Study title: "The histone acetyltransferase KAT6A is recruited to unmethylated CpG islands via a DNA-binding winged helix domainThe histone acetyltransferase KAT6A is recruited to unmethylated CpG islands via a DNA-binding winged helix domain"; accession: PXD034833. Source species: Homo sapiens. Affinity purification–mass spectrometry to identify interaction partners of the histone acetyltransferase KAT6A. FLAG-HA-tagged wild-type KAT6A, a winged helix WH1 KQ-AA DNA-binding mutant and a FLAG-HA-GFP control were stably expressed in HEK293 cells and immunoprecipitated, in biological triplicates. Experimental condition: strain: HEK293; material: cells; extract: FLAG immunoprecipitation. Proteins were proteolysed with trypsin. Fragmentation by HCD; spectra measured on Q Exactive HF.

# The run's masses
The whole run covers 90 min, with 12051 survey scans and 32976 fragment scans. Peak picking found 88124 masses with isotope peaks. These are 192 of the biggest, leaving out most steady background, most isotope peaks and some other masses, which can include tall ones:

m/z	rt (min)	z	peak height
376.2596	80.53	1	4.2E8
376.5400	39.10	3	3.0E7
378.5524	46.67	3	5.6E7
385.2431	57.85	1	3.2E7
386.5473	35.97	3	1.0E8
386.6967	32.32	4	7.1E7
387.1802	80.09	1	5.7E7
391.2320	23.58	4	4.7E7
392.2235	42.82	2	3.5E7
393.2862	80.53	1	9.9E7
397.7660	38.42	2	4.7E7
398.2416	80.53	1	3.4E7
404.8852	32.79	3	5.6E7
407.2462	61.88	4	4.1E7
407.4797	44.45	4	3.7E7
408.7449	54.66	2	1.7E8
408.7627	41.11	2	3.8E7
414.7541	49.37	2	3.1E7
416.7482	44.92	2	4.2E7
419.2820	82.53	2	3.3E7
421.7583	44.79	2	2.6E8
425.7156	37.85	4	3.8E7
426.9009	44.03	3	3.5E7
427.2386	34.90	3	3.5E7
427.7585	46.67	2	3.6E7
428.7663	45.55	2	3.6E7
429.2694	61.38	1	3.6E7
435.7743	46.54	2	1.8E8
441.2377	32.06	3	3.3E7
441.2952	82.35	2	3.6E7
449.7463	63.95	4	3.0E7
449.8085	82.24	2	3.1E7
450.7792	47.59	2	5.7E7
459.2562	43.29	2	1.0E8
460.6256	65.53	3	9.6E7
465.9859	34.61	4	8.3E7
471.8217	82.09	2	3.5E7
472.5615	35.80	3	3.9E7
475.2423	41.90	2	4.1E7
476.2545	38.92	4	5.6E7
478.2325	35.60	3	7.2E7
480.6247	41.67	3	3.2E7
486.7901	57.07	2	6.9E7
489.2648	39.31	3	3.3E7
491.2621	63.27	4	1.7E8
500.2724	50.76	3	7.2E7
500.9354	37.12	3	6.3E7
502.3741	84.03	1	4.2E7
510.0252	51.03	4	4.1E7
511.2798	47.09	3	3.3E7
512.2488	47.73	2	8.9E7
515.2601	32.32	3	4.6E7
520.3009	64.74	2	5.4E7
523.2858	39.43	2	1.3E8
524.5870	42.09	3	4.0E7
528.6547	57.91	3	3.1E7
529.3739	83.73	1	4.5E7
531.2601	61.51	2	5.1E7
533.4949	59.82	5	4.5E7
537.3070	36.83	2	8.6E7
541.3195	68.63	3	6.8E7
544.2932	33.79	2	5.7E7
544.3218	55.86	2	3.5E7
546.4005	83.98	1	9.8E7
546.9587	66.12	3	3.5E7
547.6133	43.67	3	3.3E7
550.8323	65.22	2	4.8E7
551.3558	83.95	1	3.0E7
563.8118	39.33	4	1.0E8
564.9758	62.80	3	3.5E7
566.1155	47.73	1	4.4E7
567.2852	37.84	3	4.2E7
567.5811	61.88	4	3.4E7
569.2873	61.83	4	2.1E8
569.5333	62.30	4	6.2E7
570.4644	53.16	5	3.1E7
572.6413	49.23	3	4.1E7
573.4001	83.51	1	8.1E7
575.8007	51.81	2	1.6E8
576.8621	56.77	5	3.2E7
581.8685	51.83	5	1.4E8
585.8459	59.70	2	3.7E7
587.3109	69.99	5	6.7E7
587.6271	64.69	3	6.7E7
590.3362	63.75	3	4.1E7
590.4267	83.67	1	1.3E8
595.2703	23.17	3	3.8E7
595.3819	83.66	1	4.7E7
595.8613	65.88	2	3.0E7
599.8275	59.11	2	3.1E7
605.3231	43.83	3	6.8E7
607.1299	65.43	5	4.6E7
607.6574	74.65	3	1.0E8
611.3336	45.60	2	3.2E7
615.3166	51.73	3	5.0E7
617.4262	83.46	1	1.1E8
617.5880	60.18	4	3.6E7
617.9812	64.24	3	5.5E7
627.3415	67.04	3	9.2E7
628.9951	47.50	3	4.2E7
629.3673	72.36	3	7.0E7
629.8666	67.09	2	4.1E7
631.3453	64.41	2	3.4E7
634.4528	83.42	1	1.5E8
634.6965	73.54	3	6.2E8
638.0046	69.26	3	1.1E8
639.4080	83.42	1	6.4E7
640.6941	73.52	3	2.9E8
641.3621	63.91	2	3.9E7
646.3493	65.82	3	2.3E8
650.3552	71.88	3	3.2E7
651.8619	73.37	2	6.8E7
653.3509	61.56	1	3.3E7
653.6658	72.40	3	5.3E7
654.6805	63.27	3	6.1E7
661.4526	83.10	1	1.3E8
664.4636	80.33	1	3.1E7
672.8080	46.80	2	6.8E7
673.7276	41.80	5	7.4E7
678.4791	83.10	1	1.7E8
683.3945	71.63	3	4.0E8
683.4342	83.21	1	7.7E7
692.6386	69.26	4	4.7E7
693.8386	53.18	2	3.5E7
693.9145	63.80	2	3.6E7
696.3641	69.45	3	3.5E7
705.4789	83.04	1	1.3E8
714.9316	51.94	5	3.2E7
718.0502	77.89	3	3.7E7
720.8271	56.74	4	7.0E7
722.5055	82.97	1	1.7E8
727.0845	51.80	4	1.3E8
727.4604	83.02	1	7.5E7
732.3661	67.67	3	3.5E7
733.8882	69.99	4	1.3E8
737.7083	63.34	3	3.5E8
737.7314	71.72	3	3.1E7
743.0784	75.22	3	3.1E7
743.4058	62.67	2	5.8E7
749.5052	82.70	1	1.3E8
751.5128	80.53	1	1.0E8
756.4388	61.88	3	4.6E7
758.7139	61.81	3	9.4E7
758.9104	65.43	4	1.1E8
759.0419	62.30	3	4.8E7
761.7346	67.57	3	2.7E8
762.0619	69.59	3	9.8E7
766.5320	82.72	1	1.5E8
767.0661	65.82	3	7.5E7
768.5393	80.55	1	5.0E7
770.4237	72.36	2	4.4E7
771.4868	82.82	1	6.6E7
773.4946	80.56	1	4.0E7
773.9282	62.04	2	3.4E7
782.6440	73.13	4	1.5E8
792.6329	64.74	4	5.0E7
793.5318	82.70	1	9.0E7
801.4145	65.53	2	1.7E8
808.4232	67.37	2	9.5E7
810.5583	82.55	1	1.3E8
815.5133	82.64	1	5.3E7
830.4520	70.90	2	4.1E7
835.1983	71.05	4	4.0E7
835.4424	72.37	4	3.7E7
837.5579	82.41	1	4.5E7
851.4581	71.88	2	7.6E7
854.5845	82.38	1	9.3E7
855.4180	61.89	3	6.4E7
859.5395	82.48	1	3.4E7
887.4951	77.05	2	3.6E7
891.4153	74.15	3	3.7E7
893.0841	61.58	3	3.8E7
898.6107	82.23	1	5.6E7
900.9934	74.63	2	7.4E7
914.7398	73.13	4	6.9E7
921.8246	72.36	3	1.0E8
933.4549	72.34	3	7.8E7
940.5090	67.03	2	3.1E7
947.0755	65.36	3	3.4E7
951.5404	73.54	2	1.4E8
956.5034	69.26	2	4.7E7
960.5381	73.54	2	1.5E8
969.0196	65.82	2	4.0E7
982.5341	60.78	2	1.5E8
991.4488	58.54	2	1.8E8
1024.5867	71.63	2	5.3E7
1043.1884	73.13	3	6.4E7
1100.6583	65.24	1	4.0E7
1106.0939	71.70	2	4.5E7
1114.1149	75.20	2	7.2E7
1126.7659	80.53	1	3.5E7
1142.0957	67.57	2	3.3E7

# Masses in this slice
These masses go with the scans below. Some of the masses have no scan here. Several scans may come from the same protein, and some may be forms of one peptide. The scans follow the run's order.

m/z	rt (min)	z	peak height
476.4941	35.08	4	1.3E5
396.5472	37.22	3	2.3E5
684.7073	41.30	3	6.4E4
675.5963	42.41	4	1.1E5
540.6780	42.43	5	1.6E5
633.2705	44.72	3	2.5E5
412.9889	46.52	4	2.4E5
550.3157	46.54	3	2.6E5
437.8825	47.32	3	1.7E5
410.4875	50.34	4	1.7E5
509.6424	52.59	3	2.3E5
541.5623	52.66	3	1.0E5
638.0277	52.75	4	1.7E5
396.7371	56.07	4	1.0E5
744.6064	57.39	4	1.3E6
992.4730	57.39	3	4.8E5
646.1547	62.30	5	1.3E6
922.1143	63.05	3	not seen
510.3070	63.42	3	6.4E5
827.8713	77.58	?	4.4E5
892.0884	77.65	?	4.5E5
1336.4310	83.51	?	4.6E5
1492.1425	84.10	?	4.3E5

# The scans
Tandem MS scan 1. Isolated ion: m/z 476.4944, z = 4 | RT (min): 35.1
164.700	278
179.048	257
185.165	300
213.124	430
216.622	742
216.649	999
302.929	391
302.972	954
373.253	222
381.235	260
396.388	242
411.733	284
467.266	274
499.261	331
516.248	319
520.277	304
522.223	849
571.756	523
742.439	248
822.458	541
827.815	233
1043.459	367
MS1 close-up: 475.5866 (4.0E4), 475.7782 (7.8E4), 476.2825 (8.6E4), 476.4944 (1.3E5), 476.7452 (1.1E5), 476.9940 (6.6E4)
Candidate: LKDYKLVGDQEDHGSAK
Assignment confidence: 90%
Protein: Zinc finger and BTB domain-containing protein 24 (ZBTB24, O43167)
Fragment annotation: y10^2 at 522.223 | y11^2 at 571.756 | y10 at 1043.459 | y5 at 499.261 | y14^3 at 516.248 | b4 at 520.277 | b6^2 at 381.235

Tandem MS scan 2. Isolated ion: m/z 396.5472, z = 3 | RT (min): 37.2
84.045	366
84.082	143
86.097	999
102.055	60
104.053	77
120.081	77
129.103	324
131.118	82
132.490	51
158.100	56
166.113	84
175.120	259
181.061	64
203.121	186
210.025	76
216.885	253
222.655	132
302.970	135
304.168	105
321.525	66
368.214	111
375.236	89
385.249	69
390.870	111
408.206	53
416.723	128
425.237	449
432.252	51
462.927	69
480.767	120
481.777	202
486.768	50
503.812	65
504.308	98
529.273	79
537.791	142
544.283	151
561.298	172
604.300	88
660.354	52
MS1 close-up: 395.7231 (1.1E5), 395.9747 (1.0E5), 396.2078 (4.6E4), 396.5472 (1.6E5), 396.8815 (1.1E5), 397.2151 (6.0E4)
Candidate: [-17.0265]-QNINKFERR
Assignment confidence: 99%
Protein: Protein Wiz (WIZ, O95785)
Fragment annotation: Imm-L/I at 86.097 | y6^2 at 425.237 | a1 at 84.045 | y1 at 175.120 | y7^2 at 481.777 | Imm-K-NH3 at 84.082 | y6-NH3^2 at 416.723 | y5^2 at 368.214 | p-NH3^3 at 390.870 | y4^2 at 304.168 | y2^2 at 166.113 | Imm-F at 120.081 | Imm-E at 102.055

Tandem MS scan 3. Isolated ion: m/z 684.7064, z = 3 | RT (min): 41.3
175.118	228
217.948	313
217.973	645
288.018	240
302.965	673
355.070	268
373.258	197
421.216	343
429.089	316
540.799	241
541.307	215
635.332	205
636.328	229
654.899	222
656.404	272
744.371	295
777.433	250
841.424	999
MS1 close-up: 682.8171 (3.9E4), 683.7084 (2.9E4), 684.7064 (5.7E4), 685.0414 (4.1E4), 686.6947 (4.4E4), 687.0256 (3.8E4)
Candidate: none found

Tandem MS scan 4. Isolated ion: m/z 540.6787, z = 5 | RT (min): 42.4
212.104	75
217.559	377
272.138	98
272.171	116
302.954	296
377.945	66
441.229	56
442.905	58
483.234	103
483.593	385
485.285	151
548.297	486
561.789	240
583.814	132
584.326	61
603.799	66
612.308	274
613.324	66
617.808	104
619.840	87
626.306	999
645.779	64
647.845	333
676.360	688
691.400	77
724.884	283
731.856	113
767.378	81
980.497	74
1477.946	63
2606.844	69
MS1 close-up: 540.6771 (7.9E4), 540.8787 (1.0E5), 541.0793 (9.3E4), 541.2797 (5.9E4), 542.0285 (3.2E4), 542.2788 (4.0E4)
Candidate: RDGPGLERSPGEPGGAAPEREVPAAAR
Assignment confidence: 90%
Protein: NAD-dependent protein deacetylase sirtuin-1 (SIRT1, Q96EB6)
Fragment annotation: b12^2 at 626.306 | y14^2 at 676.360 | y10^2 at 548.297 | y15^3 at 483.593 | y13^2 at 647.845 | y15^2 at 724.884 | b11^2 at 561.789 | y5 at 485.285 | y11^2 at 583.814 | b15^2 at 731.856 | b5 at 483.234 | b2 at 272.138 | b16^2 at 767.378 | internal GPG at 212.104 | b8^2 at 441.229

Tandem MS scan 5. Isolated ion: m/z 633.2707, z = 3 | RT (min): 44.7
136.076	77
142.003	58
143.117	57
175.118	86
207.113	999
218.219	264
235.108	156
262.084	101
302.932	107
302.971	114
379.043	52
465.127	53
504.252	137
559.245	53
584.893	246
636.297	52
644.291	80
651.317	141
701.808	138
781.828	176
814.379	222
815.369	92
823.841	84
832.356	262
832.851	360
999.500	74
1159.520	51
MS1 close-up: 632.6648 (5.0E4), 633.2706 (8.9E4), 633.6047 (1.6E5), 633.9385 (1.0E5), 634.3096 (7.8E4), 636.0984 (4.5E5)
Candidate: SFTC[+57.0215]DQC[+57.0215]GKYFSQNR
Assignment confidence: 99%
Protein: Zinc finger and BTB domain-containing protein 24 (ZBTB24, O43167)
Fragment annotation: a2 at 207.113 | y13^2+i at 832.851 | y13^2 at 832.356 | y6 at 814.379 | y12^2 at 781.828 | b2 at 235.108 | y5 at 651.317 | y11^2 at 701.808 | y4 at 504.252 | internal TC[+57.0215] at 262.084 | y1 at 175.118 | y13-NH3^2 at 823.841 | y10^2 at 644.291 | Imm-Y at 136.076 | y8 at 999.500 | y9 at 1159.520

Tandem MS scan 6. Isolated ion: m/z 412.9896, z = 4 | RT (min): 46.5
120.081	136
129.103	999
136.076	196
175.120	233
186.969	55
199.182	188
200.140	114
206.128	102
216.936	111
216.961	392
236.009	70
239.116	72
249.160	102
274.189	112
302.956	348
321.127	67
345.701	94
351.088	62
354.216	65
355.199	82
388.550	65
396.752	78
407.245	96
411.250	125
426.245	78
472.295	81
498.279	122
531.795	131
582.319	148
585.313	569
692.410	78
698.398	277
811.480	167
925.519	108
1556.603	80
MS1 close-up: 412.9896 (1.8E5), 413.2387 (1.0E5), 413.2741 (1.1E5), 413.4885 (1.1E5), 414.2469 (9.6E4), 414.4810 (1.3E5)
Candidate: MKLLTHNLLSSHVR
Assignment confidence: 99%
Protein: Multifunctional methyltransferase subunit TRM112-like protein (TRMT112, Q9UI30)
Fragment annotation: y5 at 585.313 | y6 at 698.398 | y1 at 175.120 | y7 at 811.480 | y10^2 at 582.319 | y9^2 at 531.795 | y3 at 411.250 | y4 at 498.279 | y2 at 274.189 | y8 at 925.519 | y3^2 at 206.128 | y11^3 at 426.245 | y10^3 at 388.550

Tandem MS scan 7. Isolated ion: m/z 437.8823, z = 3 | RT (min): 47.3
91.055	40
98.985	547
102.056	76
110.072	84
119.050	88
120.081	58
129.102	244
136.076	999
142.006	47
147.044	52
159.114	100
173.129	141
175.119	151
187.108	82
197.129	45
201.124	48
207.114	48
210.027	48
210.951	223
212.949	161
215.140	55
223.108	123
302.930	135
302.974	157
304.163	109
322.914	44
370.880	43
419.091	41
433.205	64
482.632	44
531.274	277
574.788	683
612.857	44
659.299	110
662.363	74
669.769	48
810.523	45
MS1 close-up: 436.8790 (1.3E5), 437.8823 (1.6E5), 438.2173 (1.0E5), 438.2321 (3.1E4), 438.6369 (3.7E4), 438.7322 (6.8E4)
Candidate: YSFRVPEEER
Assignment confidence: 99%
Protein: Serine/threonine-protein kinase MRCK alpha (CDC42BPA, Q5VT25)
Fragment annotation: Imm-Y at 136.076 | y9^2 at 574.788 | y8^2 at 531.274 | y1 at 175.119 | a2 at 223.108 | y5 at 659.299 | y2 at 304.163 | Imm-E at 102.056 | y3 at 433.205 | Imm-F at 120.081 | internal VP at 197.129

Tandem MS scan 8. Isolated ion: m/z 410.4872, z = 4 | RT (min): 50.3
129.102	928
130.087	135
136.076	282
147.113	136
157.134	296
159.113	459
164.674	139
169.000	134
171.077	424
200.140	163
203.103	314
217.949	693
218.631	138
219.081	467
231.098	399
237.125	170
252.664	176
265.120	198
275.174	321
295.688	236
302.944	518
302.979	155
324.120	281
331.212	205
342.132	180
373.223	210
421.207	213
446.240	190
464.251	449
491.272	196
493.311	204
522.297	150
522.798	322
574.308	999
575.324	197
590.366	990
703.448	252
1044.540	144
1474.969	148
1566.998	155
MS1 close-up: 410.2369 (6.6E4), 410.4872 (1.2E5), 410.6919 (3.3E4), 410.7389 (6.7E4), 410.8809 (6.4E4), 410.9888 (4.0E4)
Candidate: AKTYIQTELPFKAK with an M+1 precursor
Assignment confidence: 90%
Protein: Protein Wiz (WIZ, O95785)
Fragment annotation: y5 at 590.366 | y1-H2O at 129.102 | b4 at 464.251 | y9-NH3^2 at 522.798 | Imm-Y at 136.076 | y6 at 703.448 | y5^2 at 295.688 | internal PFK at 373.223 | y4 at 493.311 | b4-H2O at 446.240 | b2 at 200.140 | y9-H2O^2 at 522.297 | y1 at 147.113 | y1-NH3 at 130.087

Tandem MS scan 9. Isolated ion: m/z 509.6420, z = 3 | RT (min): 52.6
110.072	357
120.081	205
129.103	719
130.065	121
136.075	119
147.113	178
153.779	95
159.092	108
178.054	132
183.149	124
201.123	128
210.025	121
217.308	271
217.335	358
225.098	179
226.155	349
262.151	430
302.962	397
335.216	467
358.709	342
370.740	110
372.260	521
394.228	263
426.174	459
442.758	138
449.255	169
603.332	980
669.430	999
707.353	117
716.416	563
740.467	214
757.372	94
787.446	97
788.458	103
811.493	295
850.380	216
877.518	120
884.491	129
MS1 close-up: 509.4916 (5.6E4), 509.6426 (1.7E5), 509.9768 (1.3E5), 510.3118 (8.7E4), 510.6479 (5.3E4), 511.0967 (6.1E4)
Candidate: K[+42.0470]MFPGLAAPSLPKK
Assignment confidence: 75%
Protein: Protein Wiz (WIZ, O95785), if the peptide is right
Fragment annotation: y6 at 669.430 | b5 at 603.332 | y1-H2O at 129.103 | b6 at 716.416 | y3 at 372.260 | y6^2 at 335.216 | internal PK at 226.155 | b6^2 at 358.709 | y8 at 811.493 | b7^2 at 394.228 | y7 at 740.467 | Imm-F at 120.081 | y1 at 147.113 | b3 at 449.255 | internal SL at 201.123 | y7^2 at 370.740 | b7 at 787.446

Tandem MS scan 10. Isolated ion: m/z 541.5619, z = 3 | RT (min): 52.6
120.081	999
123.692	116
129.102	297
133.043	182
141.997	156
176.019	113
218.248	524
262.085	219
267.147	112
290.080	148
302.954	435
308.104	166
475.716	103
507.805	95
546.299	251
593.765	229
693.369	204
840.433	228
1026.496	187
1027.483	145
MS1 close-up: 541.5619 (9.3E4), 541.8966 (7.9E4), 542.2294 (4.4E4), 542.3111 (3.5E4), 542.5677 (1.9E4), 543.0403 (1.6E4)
Candidate: C[+57.0215]EFC[+57.0215]GEFFENRK
Assignment confidence: 99%
Protein: Protein Wiz (WIZ, O95785)
Fragment annotation: Imm-F at 120.081 | y1-H2O at 129.102 | y4 at 546.299 | y9^2 at 593.765 | y6 at 840.433 | a2 at 262.085 | y5 at 693.369 | y8 at 1026.496 | a1 at 133.043 | internal FC[+57.0215] at 308.104 | b2 at 290.080

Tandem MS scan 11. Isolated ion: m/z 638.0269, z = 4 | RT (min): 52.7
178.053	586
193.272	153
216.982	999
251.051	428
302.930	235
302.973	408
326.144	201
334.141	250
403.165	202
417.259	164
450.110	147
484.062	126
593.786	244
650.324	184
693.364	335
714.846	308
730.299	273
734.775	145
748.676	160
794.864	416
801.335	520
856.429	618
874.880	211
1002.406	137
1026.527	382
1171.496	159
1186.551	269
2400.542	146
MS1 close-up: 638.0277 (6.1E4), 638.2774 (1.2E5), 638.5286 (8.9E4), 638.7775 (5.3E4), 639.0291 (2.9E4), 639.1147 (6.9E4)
Candidate: TSHSSTEAC[+57.0215]C[+57.0215]ELC[+57.0215]GLYFENRK
Assignment confidence: 99%
Protein: Protein Wiz (WIZ, O95785)
Fragment annotation: y6 at 856.429 | b8 at 801.335 | y12^2 at 794.864 | y8 at 1026.527 | y5 at 693.364 | y11^2 at 714.846 | b7 at 730.299 | y9 at 1186.551 | y9^2 at 593.786 | y13^2 at 874.880 | internal C[+57.0215]EL at 403.165 | b3 at 326.144 | y10^2 at 650.324 | y3 at 417.259 | internal C[+57.0215]C[+57.0215]E at 450.110 | b17^2 at 1002.406

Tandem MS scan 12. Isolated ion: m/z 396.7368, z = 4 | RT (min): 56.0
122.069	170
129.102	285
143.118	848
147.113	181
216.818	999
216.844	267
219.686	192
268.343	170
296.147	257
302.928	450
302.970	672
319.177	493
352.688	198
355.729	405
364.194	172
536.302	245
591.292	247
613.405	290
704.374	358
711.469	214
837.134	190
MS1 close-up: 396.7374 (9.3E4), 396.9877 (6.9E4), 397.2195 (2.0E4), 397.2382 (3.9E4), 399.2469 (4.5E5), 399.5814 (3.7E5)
Candidate: GLPDAHLGLPPGLAKK
Assignment confidence: 90%
Protein: Protein Wiz (WIZ, O95785)
Fragment annotation: a2 at 143.118 | y7^2 at 355.729 | b7 at 704.374 | y6 at 613.405 | y1-H2O at 129.102 | b6^2 at 296.147 | b6 at 591.292 | b7^2 at 352.688 | y1 at 147.113

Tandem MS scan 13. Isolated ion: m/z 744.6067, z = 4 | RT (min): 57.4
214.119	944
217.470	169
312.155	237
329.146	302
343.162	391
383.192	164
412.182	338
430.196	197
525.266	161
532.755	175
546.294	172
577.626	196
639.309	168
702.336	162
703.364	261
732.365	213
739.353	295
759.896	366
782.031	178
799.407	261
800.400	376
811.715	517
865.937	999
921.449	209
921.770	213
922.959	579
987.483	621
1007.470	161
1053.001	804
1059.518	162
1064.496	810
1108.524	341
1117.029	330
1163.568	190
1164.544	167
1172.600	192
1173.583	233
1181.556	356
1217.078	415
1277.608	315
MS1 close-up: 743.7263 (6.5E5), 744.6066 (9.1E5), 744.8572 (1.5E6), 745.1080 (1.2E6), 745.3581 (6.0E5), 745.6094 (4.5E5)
Candidate: NVESIAEQMENPDLKNVGSSTGEKNER
Assignment confidence: 99%
Protein: NAD-dependent protein deacetylase sirtuin-1 (SIRT1, Q96EB6)
Fragment annotation: y16^2 at 865.937 | b2 at 214.119 | y10 at 1064.496 | y19^2 at 1053.001 | y18^2 at 987.483 | y17^2 at 922.959 | y22^3 at 811.715 | y22^2 at 1217.078 | b3 at 343.162 | y14^2 at 759.896 | y21^2 at 1181.556 | y20-NH3^2 at 1108.524 | b4-H2O at 412.182 | y20^2 at 1117.029 | y12 at 1277.608 | internal AEQ at 329.146 | y13^2 at 703.364 | y6 at 732.365 | b4 at 430.196 | y16^3 at 577.626 | y11 at 1163.568 | y10^2 at 532.755 | y4 at 546.294 | y12^2 at 639.309 | y19^3 at 702.336 | b5-H2O at 525.266 | y9 at 1007.470

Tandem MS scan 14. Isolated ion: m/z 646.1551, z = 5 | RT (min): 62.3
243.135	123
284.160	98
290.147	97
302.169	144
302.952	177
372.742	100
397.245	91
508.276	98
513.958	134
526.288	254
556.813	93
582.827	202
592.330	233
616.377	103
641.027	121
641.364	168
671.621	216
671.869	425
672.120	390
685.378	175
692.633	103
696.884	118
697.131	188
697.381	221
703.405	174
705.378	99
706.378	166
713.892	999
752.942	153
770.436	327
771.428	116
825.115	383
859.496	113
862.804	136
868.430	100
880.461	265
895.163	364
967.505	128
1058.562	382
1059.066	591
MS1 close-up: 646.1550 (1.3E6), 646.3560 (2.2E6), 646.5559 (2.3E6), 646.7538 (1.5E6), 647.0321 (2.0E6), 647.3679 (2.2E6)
Candidate: ELSLTPITGAKPSATGYLGSVAAKRPLQEDR
Assignment confidence: 90%
Protein: Protein Wiz (WIZ, O95785)
Fragment annotation: y13^2 at 713.892 | y20^2+i at 1059.066 | y24^3 at 825.115 | y20^2 at 1058.562 | y26^3 at 895.163 | y14^2 at 770.436 | b5-H2O at 526.288 | y10^2 at 592.330 | y12^2 at 685.378 | a3 at 302.169 | y25^3 at 862.804 | y14^3 at 513.958 | b2 at 243.135 | y13-NH3^2 at 705.378 | y2 at 290.147 | y9^2 at 556.813

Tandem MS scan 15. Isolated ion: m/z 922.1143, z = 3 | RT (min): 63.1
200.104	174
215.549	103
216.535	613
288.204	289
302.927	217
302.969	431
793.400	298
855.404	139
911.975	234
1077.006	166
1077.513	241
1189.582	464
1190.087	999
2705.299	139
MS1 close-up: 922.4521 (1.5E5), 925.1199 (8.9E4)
Candidate: AQWPQSEDEGPLN[+0.9840]LTSGPEPARDIR
Assignment confidence: 45%
Protein: Protein Wiz (WIZ, O95785), if the peptide is right
Fragment annotation: y22^2 at 1190.087 | y2 at 288.204 | y20^2 at 1077.513 | y17^2 at 911.975 | b2 at 200.104

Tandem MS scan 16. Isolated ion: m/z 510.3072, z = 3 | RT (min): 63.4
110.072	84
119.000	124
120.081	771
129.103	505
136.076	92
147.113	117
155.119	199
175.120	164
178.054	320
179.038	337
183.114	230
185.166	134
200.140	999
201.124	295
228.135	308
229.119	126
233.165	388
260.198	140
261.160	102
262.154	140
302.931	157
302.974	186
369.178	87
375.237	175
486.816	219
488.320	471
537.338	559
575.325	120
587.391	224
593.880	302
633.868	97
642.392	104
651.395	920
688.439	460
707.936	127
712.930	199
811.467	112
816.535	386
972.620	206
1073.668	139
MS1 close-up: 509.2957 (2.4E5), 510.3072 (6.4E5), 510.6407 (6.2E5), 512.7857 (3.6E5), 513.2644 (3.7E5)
Candidate: NLDITGVKTVLISR
Assignment confidence: 99%
Protein: SAFB-like transcription modulator (SLTM, Q9NWH9)
Fragment annotation: a2 at 200.140 | y12^2 at 651.395 | y10^2 at 537.338 | y4 at 488.320 | y6 at 688.439 | y7 at 816.535 | b2 at 228.135 | y11^2 at 593.880 | internal TV at 201.124 | internal TV-H2O at 183.114 | y5 at 587.391 | y9^2 at 486.816 | y9 at 972.620 | y3 at 375.237 | y1 at 175.120 | y2 at 262.154 | y10 at 1073.668 | y13^2 at 707.936 | internal LD at 229.119 | y12-H2O^2 at 642.392

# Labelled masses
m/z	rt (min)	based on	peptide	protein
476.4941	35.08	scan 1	LKDYKLVGDQEDHGSAK	ZBTB24
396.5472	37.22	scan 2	[-17.0265]-QNINKFERR	WIZ
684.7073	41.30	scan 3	unknown	-
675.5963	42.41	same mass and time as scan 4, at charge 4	RDGPGLERSPGEPGGAAPEREVPAAAR	SIRT1
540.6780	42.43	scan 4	RDGPGLERSPGEPGGAAPEREVPAAAR	SIRT1
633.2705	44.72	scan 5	SFTC[+57.0215]DQC[+57.0215]GKYFSQNR	ZBTB24
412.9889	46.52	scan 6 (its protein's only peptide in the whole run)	MKLLTHNLLSSHVR	TRMT112 (rests on one peptide)
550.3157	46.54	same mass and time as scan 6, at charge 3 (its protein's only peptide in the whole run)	MKLLTHNLLSSHVR	TRMT112 (rests on one peptide)
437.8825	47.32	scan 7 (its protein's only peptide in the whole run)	YSFRVPEEER	CDC42BPA (rests on one peptide)
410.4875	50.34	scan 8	AKTYIQTELPFKAK with an M+1 precursor	WIZ
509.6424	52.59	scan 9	K[+42.0470]MFPGLAAPSLPKK (uncertain)	WIZ, if the peptide is right
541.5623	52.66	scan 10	C[+57.0215]EFC[+57.0215]GEFFENRK	WIZ
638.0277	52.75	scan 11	TSHSSTEAC[+57.0215]C[+57.0215]ELC[+57.0215]GLYFENRK	WIZ
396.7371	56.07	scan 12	GLPDAHLGLPPGLAKK	WIZ
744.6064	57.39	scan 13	NVESIAEQMENPDLKNVGSSTGEKNER	SIRT1
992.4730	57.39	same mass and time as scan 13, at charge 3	NVESIAEQMENPDLKNVGSSTGEKNER	SIRT1
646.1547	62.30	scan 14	ELSLTPITGAKPSATGYLGSVAAKRPLQEDR	WIZ
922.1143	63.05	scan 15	AQWPQSEDEGPLN[+0.9840]LTSGPEPARDIR (only a guess)	WIZ, if the peptide is right
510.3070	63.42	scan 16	NLDITGVKTVLISR	SLTM
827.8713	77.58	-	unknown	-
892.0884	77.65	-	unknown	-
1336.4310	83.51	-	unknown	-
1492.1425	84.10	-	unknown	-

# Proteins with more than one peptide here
- Scans 1 and 5: 2 peptides of Zinc finger and BTB domain-containing protein 24 (ZBTB24, O43167). These scans cover residues 264-280 and 377-391 of its 697 residues.
- Scans 2, 8, 10, 11, 12 and 14: 6 peptides of Protein Wiz (WIZ, O95785). These scans cover residues 919-934, 1045-1056, 1333-1363, 1371-1384, 1390-1410 and 1530-1538 of its 1651 residues. Scans 9 and 15 may belong here too.
- Scans 4 and 13: 2 peptides of NAD-dependent protein deacetylase sirtuin-1 (SIRT1, Q96EB6). These scans cover residues 39-65 and 587-613 of its 747 residues.